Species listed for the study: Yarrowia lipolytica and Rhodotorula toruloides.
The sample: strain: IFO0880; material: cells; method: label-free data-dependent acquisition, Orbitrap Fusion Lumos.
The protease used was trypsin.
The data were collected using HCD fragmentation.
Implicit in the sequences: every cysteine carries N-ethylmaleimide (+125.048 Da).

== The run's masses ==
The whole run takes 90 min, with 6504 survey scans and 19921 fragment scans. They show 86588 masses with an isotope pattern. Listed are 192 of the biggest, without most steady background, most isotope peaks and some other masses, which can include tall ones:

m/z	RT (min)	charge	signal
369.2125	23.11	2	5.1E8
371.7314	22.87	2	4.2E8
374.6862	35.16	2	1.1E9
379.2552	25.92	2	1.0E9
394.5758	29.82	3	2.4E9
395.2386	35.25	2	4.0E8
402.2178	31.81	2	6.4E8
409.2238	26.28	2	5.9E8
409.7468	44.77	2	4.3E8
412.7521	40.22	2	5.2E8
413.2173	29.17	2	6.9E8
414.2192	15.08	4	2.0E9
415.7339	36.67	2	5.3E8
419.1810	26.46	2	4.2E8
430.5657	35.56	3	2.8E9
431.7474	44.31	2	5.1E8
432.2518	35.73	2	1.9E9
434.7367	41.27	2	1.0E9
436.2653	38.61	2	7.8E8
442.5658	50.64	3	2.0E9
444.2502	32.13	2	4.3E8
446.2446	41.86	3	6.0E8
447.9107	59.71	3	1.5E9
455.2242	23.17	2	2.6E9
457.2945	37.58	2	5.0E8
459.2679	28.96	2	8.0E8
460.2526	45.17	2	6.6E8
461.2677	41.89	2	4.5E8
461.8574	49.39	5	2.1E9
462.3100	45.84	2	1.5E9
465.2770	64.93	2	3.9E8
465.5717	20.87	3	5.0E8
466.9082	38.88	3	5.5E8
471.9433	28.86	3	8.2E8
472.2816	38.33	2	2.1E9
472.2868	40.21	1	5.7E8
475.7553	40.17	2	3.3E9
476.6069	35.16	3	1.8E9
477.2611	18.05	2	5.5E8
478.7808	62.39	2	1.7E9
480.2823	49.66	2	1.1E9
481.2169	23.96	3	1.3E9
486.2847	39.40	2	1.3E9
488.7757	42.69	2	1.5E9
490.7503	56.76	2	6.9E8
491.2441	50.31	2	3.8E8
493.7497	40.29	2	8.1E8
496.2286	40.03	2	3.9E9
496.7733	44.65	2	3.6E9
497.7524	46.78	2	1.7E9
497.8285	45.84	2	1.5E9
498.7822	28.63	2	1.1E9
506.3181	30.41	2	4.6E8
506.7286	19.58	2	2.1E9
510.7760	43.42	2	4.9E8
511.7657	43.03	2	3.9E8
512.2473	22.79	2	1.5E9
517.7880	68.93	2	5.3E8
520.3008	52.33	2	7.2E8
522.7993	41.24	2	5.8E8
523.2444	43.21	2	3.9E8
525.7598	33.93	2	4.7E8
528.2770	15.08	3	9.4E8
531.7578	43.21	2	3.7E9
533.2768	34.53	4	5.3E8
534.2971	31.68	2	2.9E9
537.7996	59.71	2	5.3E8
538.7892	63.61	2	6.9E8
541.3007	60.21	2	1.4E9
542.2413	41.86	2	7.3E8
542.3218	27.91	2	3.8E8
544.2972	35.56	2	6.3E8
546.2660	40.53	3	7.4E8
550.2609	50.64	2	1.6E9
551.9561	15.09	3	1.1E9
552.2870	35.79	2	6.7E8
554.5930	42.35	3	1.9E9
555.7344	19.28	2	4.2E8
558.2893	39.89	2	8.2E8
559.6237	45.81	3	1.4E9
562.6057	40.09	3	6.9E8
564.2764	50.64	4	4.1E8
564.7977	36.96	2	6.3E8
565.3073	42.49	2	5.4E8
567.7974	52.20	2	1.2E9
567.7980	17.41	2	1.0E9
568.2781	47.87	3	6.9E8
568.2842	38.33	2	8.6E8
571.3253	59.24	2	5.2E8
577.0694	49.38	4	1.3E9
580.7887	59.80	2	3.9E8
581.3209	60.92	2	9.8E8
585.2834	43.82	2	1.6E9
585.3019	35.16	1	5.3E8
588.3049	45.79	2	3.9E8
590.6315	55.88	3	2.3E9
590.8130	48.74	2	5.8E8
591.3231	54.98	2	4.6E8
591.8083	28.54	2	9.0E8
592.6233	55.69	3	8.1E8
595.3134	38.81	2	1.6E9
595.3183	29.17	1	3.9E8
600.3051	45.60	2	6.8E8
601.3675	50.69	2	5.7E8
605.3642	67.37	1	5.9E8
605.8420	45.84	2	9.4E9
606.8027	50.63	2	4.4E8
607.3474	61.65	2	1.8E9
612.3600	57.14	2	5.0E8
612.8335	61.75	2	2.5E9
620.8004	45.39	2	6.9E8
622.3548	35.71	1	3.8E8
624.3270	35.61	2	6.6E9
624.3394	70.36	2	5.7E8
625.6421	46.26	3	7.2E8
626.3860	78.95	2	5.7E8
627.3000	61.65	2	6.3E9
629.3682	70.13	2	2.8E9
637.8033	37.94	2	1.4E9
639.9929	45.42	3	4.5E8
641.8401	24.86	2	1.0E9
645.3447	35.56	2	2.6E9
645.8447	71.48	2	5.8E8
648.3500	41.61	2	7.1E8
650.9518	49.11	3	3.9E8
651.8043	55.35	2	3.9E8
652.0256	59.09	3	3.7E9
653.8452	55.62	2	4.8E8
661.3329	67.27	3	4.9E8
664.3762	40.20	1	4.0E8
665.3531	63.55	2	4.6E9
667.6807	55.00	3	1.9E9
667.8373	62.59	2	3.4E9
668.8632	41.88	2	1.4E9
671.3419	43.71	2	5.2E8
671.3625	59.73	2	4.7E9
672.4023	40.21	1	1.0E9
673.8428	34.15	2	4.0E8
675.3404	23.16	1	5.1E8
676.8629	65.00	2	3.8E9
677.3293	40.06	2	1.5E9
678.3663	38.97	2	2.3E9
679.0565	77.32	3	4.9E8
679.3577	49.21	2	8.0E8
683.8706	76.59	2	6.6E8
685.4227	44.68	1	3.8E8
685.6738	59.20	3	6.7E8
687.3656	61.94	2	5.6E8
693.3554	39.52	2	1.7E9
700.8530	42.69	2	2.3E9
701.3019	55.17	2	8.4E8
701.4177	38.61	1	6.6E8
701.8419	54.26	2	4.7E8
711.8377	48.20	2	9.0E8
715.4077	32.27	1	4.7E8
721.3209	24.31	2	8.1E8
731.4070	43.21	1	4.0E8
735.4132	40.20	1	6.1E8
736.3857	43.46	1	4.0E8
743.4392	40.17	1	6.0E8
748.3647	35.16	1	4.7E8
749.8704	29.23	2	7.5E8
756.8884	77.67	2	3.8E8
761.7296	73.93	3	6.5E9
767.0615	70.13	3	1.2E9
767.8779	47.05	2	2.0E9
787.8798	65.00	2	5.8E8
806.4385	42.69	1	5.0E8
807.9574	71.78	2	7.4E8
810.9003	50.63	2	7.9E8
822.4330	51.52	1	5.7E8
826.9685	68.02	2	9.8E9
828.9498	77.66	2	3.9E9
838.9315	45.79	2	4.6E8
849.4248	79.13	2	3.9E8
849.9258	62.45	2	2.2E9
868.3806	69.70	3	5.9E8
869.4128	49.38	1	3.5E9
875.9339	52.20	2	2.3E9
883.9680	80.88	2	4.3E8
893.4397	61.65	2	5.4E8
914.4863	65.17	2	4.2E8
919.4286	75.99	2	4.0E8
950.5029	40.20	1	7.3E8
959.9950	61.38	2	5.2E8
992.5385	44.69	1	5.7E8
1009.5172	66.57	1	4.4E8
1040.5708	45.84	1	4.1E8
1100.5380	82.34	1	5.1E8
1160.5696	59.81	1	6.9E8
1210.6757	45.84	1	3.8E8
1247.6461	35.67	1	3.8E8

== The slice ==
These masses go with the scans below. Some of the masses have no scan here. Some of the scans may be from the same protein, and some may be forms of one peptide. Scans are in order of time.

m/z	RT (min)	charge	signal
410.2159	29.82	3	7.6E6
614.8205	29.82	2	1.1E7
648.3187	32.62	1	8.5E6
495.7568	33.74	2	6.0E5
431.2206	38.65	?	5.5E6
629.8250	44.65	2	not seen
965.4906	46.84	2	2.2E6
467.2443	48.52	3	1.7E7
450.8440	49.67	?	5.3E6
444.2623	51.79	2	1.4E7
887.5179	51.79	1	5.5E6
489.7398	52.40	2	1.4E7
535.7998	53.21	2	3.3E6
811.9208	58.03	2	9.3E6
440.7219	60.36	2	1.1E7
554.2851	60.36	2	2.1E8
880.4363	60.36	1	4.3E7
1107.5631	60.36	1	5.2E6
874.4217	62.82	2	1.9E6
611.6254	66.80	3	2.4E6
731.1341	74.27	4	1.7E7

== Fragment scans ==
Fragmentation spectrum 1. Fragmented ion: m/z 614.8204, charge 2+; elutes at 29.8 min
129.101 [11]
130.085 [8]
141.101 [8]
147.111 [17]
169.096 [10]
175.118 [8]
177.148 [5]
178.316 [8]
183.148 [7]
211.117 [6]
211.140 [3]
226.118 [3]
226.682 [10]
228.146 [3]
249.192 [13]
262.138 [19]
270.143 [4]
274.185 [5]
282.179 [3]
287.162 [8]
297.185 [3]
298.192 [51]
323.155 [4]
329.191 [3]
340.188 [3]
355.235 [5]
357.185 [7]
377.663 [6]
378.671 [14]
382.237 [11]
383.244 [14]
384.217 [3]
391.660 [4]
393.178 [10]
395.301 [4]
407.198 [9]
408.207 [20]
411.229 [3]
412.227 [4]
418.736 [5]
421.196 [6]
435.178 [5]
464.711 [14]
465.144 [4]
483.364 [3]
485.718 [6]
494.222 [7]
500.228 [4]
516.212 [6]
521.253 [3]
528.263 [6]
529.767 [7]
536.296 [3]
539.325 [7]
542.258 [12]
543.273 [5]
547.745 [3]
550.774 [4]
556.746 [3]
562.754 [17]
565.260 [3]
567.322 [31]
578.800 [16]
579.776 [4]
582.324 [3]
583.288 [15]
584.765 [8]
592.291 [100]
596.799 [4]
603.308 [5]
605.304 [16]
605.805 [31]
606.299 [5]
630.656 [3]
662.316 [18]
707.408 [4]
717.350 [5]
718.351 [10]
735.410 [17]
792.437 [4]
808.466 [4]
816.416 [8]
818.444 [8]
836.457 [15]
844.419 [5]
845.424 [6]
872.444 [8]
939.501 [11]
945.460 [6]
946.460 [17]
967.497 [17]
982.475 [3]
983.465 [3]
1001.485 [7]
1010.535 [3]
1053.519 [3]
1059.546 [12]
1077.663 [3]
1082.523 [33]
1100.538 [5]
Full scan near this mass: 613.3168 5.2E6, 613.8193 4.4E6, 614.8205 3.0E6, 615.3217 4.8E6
Putative peptide: AREPLPATMDK
Confidence: 0.99
Protein: BY PROTMAP: gi|647399608|emb|CDR44506.1| RHTO0S09e05138g1_1 [Rhodosporidium toruloides] (FGENESH: predicted gene_11.134, A0A0K3CM68)
Identified fragments:
1082.52: b10
567.32: b5
605.81: precursor-H2O++
262.14: y2
662.32: y6
147.11: y1
967.50: b9
735.41: b7
836.46: b8
129.10: y1-H2O
939.50: a9
393.18: y3
130.09: y1-NH3
818.44: b8-H2O
872.44: y8
357.19: b3
494.22: y4
539.33: a5
1001.49: y9
211.12: b2-NH3
516.21: PATMD internal
606.30: precursor-NH3++
418.74: b8++
808.47: a8
270.14: PAT internal
282.18: LPA internal
565.26: y5
329.19: a3
228.15: b2
983.47: y9-H2O

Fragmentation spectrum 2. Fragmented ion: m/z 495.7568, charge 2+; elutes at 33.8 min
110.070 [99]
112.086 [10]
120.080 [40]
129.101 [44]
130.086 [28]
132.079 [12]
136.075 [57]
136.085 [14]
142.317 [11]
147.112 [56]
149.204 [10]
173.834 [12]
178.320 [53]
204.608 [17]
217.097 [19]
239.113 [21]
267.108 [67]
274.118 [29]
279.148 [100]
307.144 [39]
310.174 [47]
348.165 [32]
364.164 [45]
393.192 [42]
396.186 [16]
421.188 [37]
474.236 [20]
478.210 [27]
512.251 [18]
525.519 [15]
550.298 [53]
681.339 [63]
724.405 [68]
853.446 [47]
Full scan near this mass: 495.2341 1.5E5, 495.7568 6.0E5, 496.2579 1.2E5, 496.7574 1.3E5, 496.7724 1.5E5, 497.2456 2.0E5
Putative peptide: HEVLAMYK
Confidence: 0.99
Protein: serine--tRNA ligase (RHTO0S_05e07316g, A0A061B197)
Identified fragments:
110.07: immonium H
724.41: y6
267.11: b2
681.34: b6
136.08: immonium Y
147.11: y1
550.30: b5
310.17: y2
853.45: y7
129.10: y1-H2O
348.17: b3-H2O
130.09: y1-NH3
239.11: a2
512.25: y4

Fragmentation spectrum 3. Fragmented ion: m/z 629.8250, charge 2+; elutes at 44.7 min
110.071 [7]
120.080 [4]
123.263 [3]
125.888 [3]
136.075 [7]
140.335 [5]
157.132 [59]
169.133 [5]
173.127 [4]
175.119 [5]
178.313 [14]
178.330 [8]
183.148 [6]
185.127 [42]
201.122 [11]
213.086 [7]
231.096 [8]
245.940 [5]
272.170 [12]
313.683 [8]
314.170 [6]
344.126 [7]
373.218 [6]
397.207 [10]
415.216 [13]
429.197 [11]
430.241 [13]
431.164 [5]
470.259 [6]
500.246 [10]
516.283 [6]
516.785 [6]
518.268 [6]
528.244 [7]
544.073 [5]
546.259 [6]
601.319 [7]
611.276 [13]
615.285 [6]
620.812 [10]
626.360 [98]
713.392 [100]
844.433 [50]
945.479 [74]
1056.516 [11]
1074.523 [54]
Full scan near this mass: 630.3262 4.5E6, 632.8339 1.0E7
Putative peptide: ALETMSPVGTPR
Confidence: 0.99
Protein: BY PROTMAP: gi|647399608|emb|CDR44506.1| RHTO0S09e05138g1_1 [Rhodosporidium toruloides] (FGENESH: predicted gene_11.134, A0A0K3CM68)
Identified fragments:
713.39: y7
626.36: y6
945.48: y9
157.13: a2
1074.52: y10
844.43: y8
185.13: b2
415.22: b4
430.24: y4
272.17: y2
1056.52: y10-H2O
397.21: b4-H2O
231.10: ET internal
313.68: y6++
213.09: ET-H2O internal
528.24: b5-H2O
546.26: b5
615.29: b6-H2O
314.17: b3
373.22: y3
175.12: y1

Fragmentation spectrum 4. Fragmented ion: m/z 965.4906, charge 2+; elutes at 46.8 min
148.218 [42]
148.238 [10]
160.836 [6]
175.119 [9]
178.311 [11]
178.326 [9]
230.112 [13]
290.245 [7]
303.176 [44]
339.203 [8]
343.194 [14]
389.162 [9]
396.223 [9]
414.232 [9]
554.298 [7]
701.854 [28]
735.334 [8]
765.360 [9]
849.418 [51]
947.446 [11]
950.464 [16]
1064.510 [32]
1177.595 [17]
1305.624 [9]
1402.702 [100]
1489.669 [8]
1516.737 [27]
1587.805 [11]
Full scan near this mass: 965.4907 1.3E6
Putative peptide: SAALANPQLNTPAYNQTR
Confidence: 0.99
Protein: BY PROTMAP: gi|647399608|emb|CDR44506.1| RHTO0S09e05138g1_1 [Rhodosporidium toruloides] (FGENESH: predicted gene_11.134, A0A0K3CM68)
Identified fragments:
1402.70: y12
849.42: y7
1064.51: y9
701.85: y12++
1516.74: y13
1177.60: y10
950.46: y8
343.19: b4
230.11: b3
1587.81: y14
414.23: b5
396.22: b5-H2O
175.12: y1
339.20: PQL internal
735.33: y6-NH3

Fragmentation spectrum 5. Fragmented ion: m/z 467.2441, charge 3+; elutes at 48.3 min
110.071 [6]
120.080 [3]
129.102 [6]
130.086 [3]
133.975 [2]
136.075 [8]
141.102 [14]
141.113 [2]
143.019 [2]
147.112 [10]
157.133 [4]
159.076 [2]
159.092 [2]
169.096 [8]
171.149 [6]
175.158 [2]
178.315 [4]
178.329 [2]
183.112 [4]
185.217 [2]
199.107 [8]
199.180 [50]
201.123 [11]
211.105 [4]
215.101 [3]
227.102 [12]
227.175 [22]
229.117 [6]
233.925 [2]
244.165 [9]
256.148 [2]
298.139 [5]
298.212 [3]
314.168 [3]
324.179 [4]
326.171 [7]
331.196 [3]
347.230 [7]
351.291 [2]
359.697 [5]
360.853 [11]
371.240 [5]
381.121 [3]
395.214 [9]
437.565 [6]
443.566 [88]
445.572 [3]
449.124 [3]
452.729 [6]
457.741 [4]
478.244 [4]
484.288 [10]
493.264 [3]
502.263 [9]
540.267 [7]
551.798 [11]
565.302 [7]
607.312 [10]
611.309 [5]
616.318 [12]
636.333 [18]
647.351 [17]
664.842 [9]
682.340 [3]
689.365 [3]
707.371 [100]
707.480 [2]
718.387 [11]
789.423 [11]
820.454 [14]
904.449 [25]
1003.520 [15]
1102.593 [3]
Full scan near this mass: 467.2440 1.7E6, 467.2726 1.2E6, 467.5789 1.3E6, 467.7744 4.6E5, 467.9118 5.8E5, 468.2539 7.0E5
Putative peptide: APEVVDAAYHSLK
Confidence: 0.99
Protein: BY PROTMAP: gi|647399608|emb|CDR44506.1| RHTO0S09e05138g1_1 [Rhodosporidium toruloides] (FGENESH: predicted gene_11.134, A0A0K3CM68)
Identified fragments:
443.57: y12+++
904.45: y8
647.35: y5
1003.52: y9
141.10: a2
616.32: y11++
551.80: y10++
789.42: y7
718.39: y6
607.31: y11-H2O++
484.29: y4
147.11: y1
395.21: y7++
502.26: y9++
664.84: y12++
136.08: immonium Y
169.10: b2
326.17: PEV internal
540.27: PEVVD internal
347.23: y3
452.73: y8++
129.10: y1-H2O
110.07: immonium H
611.31: b6
359.70: y6++
298.14: b3
324.18: y5++
493.26: y9-H2O++
130.09: y1-NH3
1102.59: y10
682.34: b7

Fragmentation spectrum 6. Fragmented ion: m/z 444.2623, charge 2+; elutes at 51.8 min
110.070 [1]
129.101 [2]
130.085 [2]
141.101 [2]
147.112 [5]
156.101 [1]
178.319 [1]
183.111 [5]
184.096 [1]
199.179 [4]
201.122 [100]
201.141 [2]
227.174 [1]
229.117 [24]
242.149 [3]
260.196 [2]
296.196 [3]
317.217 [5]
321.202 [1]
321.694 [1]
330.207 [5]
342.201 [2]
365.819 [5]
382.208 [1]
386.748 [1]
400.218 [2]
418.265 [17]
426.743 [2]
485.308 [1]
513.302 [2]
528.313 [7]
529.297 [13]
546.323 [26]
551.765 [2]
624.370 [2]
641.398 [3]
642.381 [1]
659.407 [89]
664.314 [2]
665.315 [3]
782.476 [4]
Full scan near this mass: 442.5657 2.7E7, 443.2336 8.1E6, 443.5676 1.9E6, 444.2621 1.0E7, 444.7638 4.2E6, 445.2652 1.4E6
Putative peptide: DLLQTGLK
Confidence: 0.99
Protein: BY PROTMAP: gi|647399608|emb|CDR44506.1| RHTO0S09e05138g1_1 [Rhodosporidium toruloides] (FGENESH: predicted gene_11.134, A0A0K3CM68)
Identified fragments:
201.12: a2
659.41: y6
546.32: y5
229.12: b2
418.27: y4
529.30: y5-NH3
528.31: y5-H2O
330.21: y6++
317.22: y3
147.11: y1
199.18: LL-CO internal
242.15: LQ internal
641.40: y6-H2O
129.10: y1-H2O
342.20: b3
400.22: LQTG internal
130.09: y1-NH3
260.20: y2
642.38: y6-NH3
227.17: LL internal
321.69: y6-NH3++
321.20: y6-H2O++
386.75: y7++

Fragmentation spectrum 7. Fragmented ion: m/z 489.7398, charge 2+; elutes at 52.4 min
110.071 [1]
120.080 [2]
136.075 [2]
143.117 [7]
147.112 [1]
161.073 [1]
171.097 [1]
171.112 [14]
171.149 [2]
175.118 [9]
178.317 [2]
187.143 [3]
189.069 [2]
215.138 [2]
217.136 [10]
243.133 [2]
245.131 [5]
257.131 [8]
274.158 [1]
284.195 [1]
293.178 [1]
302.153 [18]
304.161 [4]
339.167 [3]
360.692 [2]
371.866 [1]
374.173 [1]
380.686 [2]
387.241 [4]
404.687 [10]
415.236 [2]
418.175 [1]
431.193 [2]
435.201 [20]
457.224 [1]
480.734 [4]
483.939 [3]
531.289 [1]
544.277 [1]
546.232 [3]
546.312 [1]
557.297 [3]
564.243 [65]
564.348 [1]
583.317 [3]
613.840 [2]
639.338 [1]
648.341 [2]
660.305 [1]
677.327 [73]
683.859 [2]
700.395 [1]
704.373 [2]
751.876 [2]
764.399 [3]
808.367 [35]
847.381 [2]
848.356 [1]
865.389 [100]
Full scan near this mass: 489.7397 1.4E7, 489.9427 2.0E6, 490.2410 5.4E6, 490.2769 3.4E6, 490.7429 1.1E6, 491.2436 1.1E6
Putative peptide: LGMLEMER
Confidence: 0.99
Protein: serine--tRNA ligase (RHTO0S_05e07316g, A0A061B197)
Identified fragments:
865.39: y7
677.33: y5
564.24: y4
808.37: y6
435.20: y3
302.15: b3
171.11: b2
217.14: ML-CO internal
404.69: y6++
175.12: y1
143.12: a2
245.13: ML internal
480.73: precursor-H2O++
387.24: a4
304.16: y2
546.23: y4-H2O
339.17: y5++
415.24: b4
215.14: LE-CO internal
243.13: LE internal
189.07: GM internal
431.19: GMLE internal
847.38: y7-H2O
161.07: GM-CO internal
418.18: y3-NH3
848.36: y7-NH3
374.17: MLE internal
660.31: y5-NH3
274.16: a3
544.28: b5

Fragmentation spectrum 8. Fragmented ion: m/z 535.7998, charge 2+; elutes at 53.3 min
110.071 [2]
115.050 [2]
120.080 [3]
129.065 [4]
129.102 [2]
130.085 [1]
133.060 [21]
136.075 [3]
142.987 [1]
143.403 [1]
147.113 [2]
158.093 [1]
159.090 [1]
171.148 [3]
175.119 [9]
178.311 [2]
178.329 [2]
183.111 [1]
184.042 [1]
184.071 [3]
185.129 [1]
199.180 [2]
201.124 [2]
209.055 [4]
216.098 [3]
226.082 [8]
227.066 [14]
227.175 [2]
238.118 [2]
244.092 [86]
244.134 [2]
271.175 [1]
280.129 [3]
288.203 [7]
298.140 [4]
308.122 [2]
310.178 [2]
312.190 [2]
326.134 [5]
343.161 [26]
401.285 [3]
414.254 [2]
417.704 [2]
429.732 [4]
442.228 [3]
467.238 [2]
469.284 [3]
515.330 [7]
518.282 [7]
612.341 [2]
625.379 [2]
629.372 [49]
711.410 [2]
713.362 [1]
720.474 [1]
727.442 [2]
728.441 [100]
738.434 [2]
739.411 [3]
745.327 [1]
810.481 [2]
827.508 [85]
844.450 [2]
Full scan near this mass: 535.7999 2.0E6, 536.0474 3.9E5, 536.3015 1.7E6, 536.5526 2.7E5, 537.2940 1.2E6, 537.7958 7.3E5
Putative peptide: DQVVNNLLR
Confidence: 0.99
Protein: BY PROTMAP: gi|647399608|emb|CDR44506.1| RHTO0S09e05138g1_1 [Rhodosporidium toruloides] (FGENESH: predicted gene_11.134, A0A0K3CM68)
Identified fragments:
728.44: y6
244.09: b2
827.51: y7
629.37: y5
343.16: b3
227.07: b2-NH3
175.12: y1
226.08: b2-H2O
515.33: y4
288.20: y2
326.13: b3-NH3
401.29: y3
442.23: b4
216.10: a2
612.34: y5-NH3
711.41: y6-NH3
810.48: y7-NH3
414.25: y7++
227.18: LL internal
199.18: LL-CO internal
271.18: y2-NH3
158.09: y1-NH3

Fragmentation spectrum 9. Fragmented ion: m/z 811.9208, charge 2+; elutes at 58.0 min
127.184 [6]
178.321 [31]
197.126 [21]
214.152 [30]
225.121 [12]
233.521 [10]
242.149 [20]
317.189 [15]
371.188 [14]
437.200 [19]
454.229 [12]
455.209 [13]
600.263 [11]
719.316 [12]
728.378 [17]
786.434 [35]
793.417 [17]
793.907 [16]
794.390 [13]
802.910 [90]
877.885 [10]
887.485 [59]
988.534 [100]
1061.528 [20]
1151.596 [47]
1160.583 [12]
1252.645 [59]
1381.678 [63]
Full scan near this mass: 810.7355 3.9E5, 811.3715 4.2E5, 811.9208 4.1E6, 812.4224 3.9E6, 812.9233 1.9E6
Putative peptide: QLETYTTGEVLAAAR
Confidence: 0.99
Protein: BY PROTMAP: gi|647399608|emb|CDR44506.1| RHTO0S09e05138g1_1 [Rhodosporidium toruloides] (FGENESH: predicted gene_11.134, A0A0K3CM68)
Identified fragments:
988.53: y10
802.91: precursor-H2O++
1381.68: y13
1252.65: y12
887.49: y9
1151.60: y11
786.43: y8
214.15: a2
242.15: b2
317.19: y3
371.19: b3
455.21: b4-NH3
454.23: b4-H2O
225.12: b2-NH3
719.32: b6-NH3

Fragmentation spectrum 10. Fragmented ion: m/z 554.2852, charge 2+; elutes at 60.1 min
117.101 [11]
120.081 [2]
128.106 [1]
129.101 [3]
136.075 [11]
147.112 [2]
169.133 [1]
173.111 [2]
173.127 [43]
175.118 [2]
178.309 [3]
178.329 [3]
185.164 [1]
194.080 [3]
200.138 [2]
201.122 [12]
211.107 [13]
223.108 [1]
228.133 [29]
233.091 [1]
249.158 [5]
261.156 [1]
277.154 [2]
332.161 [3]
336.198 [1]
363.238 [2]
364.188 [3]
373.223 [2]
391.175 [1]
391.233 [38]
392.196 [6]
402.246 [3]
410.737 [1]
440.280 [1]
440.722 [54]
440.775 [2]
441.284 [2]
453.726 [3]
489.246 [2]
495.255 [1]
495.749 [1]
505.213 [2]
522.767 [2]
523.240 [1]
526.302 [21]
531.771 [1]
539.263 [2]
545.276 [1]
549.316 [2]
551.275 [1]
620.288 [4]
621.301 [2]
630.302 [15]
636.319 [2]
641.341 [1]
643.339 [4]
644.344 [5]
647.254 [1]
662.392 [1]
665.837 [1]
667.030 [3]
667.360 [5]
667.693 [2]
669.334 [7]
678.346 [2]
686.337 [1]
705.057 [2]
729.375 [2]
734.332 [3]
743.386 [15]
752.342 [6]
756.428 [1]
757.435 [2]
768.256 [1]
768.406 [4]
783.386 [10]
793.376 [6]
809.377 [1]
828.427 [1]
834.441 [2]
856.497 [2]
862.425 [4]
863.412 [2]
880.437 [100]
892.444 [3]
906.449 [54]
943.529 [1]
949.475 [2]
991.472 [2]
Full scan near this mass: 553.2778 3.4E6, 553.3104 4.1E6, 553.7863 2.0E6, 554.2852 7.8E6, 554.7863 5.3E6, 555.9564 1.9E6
Putative peptide: VQPPFFMNK
Confidence: 0.99
Protein: serine--tRNA ligase (RHTO0S_05e07316g, A0A061B197)
Identified fragments:
880.44: y7
440.72: y7++
228.13: b2
211.11: b2-NH3
783.39: y6
392.20: y3
620.29: PPFFM internal
129.10: y1-H2O
734.33: PPFFMN internal
863.41: y7-NH3
991.47: y8-NH3
539.26: y4
200.14: a2
489.25: PPFF internal
147.11: y1
120.08: immonium F
686.34: y5
261.16: y2
545.28: precursor-H2O++
523.24: PFFM internal
Apparently also in the isolation window: HVVFGEVVDGM[+15.9949]DIVK (3+), giving b6 669.33, y6 678.35, b7 768.41, y7 793.38, y8 892.44

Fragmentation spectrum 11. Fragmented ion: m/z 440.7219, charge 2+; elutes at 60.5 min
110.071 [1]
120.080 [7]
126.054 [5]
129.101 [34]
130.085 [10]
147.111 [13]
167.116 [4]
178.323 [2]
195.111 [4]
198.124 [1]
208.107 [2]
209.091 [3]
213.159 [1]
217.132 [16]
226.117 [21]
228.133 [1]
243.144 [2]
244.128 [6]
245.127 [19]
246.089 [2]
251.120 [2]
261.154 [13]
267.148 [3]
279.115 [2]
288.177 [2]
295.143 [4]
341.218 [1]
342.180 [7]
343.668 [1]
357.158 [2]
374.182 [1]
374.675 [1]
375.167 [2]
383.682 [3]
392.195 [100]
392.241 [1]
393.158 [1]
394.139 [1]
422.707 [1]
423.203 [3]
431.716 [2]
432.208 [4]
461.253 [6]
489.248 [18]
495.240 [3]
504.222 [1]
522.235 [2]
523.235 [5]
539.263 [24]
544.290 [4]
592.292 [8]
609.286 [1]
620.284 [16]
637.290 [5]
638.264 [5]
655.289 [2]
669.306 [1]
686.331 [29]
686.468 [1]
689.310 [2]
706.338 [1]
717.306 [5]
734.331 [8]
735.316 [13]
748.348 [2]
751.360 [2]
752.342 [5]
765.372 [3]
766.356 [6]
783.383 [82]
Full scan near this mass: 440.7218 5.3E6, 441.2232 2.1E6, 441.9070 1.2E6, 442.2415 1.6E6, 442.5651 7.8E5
Compared with scan 10, this peptide measures about 227.13 Da lighter. The two peak together, so the shorter may have broken off the longer in the ion source. Shared peaks include that scan's y1, y2, y3, y4, y5 and y6.
Putative peptide: PPFFMNK
Confidence: 0.99
Protein: serine--tRNA ligase (RHTO0S_05e07316g, A0A061B197)
Identified fragments:
392.20: y3
783.38: y6
129.10: y1-H2O
686.33: y5
539.26: y4
245.13: PF internal
489.25: b4
217.13: PF-CO internal
620.28: b5
261.15: y2
147.11: y1
130.09: y1-NH3
734.33: b6
592.29: a5
342.18: b3
120.08: immonium F
766.36: y6-NH3
461.25: a4
244.13: y2-NH3
717.31: b6-NH3
523.24: PFFM internal
432.21: precursor-NH3++
295.14: FF internal
195.11: b2
167.12: a2
267.15: FF-CO internal
383.68: y6-NH3++
279.12: FM internal
375.17: y3-NH3
243.14: y2-H2O
522.24: y4-NH3
251.12: FM-CO internal
431.72: precursor-H2O++
246.09: MN internal
706.34: a6
393.16: FMN internal
374.18: y3-H2O
669.31: y5-NH3
343.67: y5++

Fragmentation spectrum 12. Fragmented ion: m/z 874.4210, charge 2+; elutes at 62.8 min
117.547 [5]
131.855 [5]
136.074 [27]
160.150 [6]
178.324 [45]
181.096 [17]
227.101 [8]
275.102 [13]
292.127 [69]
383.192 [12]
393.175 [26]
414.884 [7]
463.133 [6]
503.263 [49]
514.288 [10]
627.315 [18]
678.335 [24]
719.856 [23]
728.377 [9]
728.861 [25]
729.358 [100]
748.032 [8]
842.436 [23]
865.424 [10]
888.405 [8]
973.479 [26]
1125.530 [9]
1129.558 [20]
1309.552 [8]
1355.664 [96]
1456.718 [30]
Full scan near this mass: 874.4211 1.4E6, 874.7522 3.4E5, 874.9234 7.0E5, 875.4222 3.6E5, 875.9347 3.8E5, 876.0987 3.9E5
Putative peptide: YQTPEGVMIPEPMQK
Confidence: 0.99
Protein: serine--tRNA ligase (RHTO0S_05e07316g, A0A061B197)
Identified fragments:
729.36: y6
1355.66: y12
292.13: b2
503.26: y4
1456.72: y13
136.07: immonium Y
973.48: y8
393.18: b3
728.86: y13++
678.34: y12++
719.86: y13-H2O++
842.44: y7
1129.56: y10
627.32: PEGVMI internal
275.10: b2-NH3
383.19: PEGV internal
865.42: precursor-H2O++
227.10: PE internal

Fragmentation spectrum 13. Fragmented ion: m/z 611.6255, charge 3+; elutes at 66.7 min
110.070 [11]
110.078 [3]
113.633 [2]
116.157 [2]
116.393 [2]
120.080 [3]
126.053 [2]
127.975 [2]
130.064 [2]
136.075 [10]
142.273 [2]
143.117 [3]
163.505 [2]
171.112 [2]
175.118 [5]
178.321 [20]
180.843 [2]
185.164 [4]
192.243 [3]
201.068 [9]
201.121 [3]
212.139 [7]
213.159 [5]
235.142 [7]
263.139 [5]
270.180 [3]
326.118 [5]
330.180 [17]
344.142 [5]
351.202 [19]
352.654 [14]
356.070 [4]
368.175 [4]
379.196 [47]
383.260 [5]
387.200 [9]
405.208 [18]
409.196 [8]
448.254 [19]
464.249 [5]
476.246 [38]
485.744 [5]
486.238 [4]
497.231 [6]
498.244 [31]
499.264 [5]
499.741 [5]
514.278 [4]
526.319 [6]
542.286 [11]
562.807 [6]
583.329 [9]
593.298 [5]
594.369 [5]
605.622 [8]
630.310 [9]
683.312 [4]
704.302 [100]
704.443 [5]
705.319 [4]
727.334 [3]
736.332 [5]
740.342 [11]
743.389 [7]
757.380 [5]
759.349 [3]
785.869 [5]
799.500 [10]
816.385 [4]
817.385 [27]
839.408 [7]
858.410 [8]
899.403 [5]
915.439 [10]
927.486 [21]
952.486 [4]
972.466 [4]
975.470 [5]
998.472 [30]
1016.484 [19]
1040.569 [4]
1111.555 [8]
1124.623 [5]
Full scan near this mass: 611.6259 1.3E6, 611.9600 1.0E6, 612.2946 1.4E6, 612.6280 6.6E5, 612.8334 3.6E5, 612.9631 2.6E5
Putative peptide: VYVHMLN[+0.9840]GTLCATER
Confidence: 0.99
Protein: serine--tRNA ligase (RHTO0S_05e07316g, A0A061B197)
Identified fragments:
704.30: y5
476.25: y4
998.47: b9-H2O
817.39: y6
1016.48: b9
405.21: y3
352.65: y5++
110.07: immonium H
136.08: immonium Y
915.44: b8
387.20: y3-H2O
630.31: b5
605.62: precursor-H2O+++
858.41: b7
409.20: y6++
1111.56: b10-H2O
235.14: a2
743.39: b6
499.74: b9-H2O++
344.14: y5-NH3++
499.26: b4
263.14: b2
785.87: y13++
175.12: y1
736.33: y12++
368.18: VHM internal
727.33: y12-H2O++

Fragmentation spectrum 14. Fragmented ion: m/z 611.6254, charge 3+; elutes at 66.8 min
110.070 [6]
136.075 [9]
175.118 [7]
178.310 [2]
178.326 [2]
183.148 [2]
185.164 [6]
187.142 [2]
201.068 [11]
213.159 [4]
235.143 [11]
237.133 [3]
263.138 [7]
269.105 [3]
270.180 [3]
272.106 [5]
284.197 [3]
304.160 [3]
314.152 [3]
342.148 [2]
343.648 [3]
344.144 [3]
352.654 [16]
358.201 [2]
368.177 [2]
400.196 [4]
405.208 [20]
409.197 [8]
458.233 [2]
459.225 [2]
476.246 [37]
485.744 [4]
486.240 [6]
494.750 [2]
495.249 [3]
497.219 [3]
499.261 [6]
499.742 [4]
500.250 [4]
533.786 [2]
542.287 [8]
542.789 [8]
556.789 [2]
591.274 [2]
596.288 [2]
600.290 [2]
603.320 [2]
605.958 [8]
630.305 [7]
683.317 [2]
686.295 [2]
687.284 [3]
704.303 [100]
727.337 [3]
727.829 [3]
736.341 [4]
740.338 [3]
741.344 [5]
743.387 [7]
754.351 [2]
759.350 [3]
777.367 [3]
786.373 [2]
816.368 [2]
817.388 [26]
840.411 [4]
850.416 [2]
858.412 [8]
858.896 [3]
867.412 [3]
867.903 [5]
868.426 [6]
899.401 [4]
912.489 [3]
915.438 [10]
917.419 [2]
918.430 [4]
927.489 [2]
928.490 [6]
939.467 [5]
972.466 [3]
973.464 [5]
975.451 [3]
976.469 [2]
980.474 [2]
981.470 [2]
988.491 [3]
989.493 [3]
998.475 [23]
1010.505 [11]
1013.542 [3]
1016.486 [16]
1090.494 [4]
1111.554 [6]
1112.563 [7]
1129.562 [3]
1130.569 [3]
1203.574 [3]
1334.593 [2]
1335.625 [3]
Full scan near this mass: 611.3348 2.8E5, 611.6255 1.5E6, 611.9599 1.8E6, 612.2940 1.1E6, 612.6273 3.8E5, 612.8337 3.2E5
The same precursor as scan 13 and at about the same time. Recurring here: scan 13's y1, y3, y4, y5, y5++, y6, y6++ and y12++.
Putative peptide: VYVHMLN[+0.9840]GTLCATER
Confidence: 0.99
Protein: serine--tRNA ligase (RHTO0S_05e07316g, A0A061B197)
Identified fragments:
704.30: y5
476.25: y4
817.39: y6
998.48: b9-H2O
405.21: y3
1016.49: b9
352.65: y5++
235.14: a2
915.44: b8
136.08: immonium Y
605.96: precursor-NH3+++
409.20: y6++
858.41: b7
263.14: b2
630.31: b5
175.12: y1
743.39: b6
1112.56: b10-H2O M+1
499.26: b4
1111.55: b10-H2O
110.07: immonium H
499.74: b9-H2O++
736.34: y12++
918.43: y7
400.20: y6-H2O++
840.41: b7-H2O
1090.49: y9
497.22: HMLN[+0.9840] internal
975.45: y8
237.13: VH internal
1130.57: b10 M+1
777.37: y13-NH3++
867.41: y14++
989.49: a9 M+1
727.83: y12-NH3++
1129.56: b10
314.15: LC-CO internal
687.28: y5-NH3
343.65: y5-H2O++
304.16: y2
988.49: a9
727.34: y12-H2O++
269.11: HM internal
344.14: y5-NH3++
858.90: y14-NH3++
1203.57: y10
342.15: LC internal
458.23: y4-H2O
686.30: y5-H2O
368.18: VHM internal
459.23: y4-NH3
1334.59: y11

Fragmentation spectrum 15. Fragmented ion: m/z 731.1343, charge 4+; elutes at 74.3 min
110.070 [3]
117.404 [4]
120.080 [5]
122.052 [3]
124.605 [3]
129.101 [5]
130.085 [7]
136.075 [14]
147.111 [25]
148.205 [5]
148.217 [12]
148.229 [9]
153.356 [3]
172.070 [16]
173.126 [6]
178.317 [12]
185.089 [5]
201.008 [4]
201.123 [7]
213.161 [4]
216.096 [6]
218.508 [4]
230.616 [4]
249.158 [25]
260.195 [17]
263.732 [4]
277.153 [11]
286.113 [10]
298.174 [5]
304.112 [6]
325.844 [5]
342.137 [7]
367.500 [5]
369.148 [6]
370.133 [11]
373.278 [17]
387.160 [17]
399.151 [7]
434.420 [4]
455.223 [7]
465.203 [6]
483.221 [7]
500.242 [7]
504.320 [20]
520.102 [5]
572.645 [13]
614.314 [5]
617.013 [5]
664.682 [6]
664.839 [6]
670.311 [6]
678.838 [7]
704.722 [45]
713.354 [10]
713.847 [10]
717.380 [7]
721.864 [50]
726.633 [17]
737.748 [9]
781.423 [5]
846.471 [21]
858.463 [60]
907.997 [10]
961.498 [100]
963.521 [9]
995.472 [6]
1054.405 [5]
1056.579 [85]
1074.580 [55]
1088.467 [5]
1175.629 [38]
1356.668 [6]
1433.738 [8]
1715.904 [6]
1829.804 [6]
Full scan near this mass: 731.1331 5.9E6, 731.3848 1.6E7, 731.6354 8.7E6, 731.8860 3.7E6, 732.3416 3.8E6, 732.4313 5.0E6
Putative peptide: LYTSDMVPSIVPGKPELVHNEPVPFR
Confidence: 0.90
Protein: BY PROTMAP: gi|647399608|emb|CDR44506.1| RHTO0S09e05138g1_1 [Rhodosporidium toruloides] (FGENESH: predicted gene_11.134, A0A0K3CM68)
Identified fragments:
1056.58: y19++
704.72: y19+++
249.16: a2
726.63: precursor-H2O++++
136.08: immonium Y
572.65: y15+++
277.15: b2
908.00: y16++
737.75: y20+++
1433.74: y12
717.38: y12++
1715.90: y15
304.11: TSD internal
298.17: PSI internal
781.42: y13++
120.08: immonium F
110.07: immonium H

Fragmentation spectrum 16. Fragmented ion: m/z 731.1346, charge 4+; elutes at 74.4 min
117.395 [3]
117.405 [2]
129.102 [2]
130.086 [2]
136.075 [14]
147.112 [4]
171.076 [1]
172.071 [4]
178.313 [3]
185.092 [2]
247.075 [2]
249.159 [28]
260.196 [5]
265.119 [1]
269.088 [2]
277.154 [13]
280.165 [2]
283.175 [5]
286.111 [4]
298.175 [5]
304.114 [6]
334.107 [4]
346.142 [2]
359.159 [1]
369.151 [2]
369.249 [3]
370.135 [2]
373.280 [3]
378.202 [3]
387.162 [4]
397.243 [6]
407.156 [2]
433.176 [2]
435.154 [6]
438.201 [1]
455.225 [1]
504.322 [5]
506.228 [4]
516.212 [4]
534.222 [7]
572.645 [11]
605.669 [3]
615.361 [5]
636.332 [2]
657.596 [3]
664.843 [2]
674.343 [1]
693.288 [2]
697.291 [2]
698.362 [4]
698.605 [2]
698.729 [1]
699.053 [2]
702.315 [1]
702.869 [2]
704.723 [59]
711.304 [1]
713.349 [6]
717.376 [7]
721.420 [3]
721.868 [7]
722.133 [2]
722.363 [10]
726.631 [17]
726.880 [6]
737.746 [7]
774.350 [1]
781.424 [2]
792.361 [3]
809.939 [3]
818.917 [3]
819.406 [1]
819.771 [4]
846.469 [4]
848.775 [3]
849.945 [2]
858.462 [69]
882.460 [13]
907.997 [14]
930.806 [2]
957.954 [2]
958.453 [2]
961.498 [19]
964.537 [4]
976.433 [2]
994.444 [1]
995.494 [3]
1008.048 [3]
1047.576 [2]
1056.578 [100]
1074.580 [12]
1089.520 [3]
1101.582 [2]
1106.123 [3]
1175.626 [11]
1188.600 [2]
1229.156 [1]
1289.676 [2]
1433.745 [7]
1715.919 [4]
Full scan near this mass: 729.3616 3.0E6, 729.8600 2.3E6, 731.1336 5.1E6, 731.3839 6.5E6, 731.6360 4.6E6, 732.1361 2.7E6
Same precursor as scan 15 and at about the same time. Shared peaks include scan 15's y12++, y13++, y15, y15+++, y16++, y19++, y19+++ and y20+++.
Putative peptide: LYTSDMVPSIVPGKPELVHNEPVPFR
Confidence: 0.99
Protein: BY PROTMAP: gi|647399608|emb|CDR44506.1| RHTO0S09e05138g1_1 [Rhodosporidium toruloides] (FGENESH: predicted gene_11.134, A0A0K3CM68)
Identified fragments:
1056.58: y19++
858.46: y7
704.72: y19+++
249.16: a2
726.63: precursor-H2O++++
908.00: y16++
136.08: immonium Y
882.46: y24+++
277.15: b2
572.65: y15+++
1433.75: y12
717.38: y12++
737.75: y20+++
726.88: precursor-NH3++++
304.11: TSD internal
435.15: TSDM internal
397.24: VPSI internal
615.36: y5
298.18: PSI internal
283.18: PGK internal
1715.92: y15
964.54: y17++
334.11: SDM internal
819.77: y22+++
378.20: b3
1008.05: y18++
995.49: y8
792.36: b7-H2O
605.67: y16+++
848.78: y23+++
809.94: y14++
1106.12: y20++
1089.52: b10-H2O
247.08: DM internal
976.43: b9-H2O
433.18: SDMV internal
781.42: y13++
693.29: b6-H2O
185.09: PS internal
1188.60: b11-H2O
1047.58: y19-H2O++
346.14: DMV internal
849.95: y15-NH3++
280.17: PSI-H2O internal
1229.16: y22++
994.44: b9
711.30: b6
265.12: YT internal

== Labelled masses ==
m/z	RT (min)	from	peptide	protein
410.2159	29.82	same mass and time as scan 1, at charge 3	AREPLPATMDK	BY PROTMAP: gi|647399608|emb|CDR44506.1| RHTO0S09e05138g1_1 [Rhodosporidium toruloides] (A0A0K3CM68)
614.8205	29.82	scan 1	AREPLPATMDK	BY PROTMAP: gi|647399608|emb|CDR44506.1| RHTO0S09e05138g1_1 [Rhodosporidium toruloides] (A0A0K3CM68)
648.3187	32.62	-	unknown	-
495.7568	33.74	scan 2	HEVLAMYK	serine--tRNA ligase (A0A061B197)
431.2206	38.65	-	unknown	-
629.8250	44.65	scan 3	ALETMSPVGTPR	BY PROTMAP: gi|647399608|emb|CDR44506.1| RHTO0S09e05138g1_1 [Rhodosporidium toruloides] (A0A0K3CM68)
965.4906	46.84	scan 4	SAALANPQLNTPAYNQTR	BY PROTMAP: gi|647399608|emb|CDR44506.1| RHTO0S09e05138g1_1 [Rhodosporidium toruloides] (A0A0K3CM68)
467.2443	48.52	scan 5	APEVVDAAYHSLK	BY PROTMAP: gi|647399608|emb|CDR44506.1| RHTO0S09e05138g1_1 [Rhodosporidium toruloides] (A0A0K3CM68)
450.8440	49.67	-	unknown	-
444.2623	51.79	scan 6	DLLQTGLK	BY PROTMAP: gi|647399608|emb|CDR44506.1| RHTO0S09e05138g1_1 [Rhodosporidium toruloides] (A0A0K3CM68)
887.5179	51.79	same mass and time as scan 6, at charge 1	DLLQTGLK	BY PROTMAP: gi|647399608|emb|CDR44506.1| RHTO0S09e05138g1_1 [Rhodosporidium toruloides] (A0A0K3CM68)
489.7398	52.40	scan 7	LGMLEMER	serine--tRNA ligase (A0A061B197)
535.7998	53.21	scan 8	DQVVNNLLR	BY PROTMAP: gi|647399608|emb|CDR44506.1| RHTO0S09e05138g1_1 [Rhodosporidium toruloides] (A0A0K3CM68)
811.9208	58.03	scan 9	QLETYTTGEVLAAAR	BY PROTMAP: gi|647399608|emb|CDR44506.1| RHTO0S09e05138g1_1 [Rhodosporidium toruloides] (A0A0K3CM68)
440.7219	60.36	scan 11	PPFFMNK	serine--tRNA ligase (A0A061B197)
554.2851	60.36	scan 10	VQPPFFMNK	serine--tRNA ligase (A0A061B197)
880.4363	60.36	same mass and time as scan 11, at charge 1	PPFFMNK	serine--tRNA ligase (A0A061B197)
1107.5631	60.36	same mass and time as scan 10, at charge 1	VQPPFFMNK	serine--tRNA ligase (A0A061B197)
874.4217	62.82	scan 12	YQTPEGVMIPEPMQK	serine--tRNA ligase (A0A061B197)
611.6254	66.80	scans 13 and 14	VYVHMLN[+0.9840]GTLCATER	serine--tRNA ligase (A0A061B197)
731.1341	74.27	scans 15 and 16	LYTSDMVPSIVPGKPELVHNEPVPFR	BY PROTMAP: gi|647399608|emb|CDR44506.1| RHTO0S09e05138g1_1 [Rhodosporidium toruloides] (A0A0K3CM68)

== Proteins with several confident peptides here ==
- Scans 1, 3, 4, 5, 6, 8, 9, 15 and 16: 8 peptides of BY PROTMAP: gi|647399608|emb|CDR44506.1| RHTO0S09e05138g1_1 [Rhodosporidium toruloides] (FGENESH: predicted gene_11.134, A0A0K3CM68). These scans cover residues 521-531, 1394-1411, 1426-1438, 1450-1457, 2067-2075, 2473-2487, 2720-2731 and 3570-3595 of its 3720 residues.
- Scans 2, 7, 10, 11, 12, 13 and 14: 6 peptides of serine--tRNA ligase (RHTO0S_05e07316g, A0A061B197). These scans cover residues 34-41, 176-183, 222-230, 413-427 and 436-450 of its 477 residues.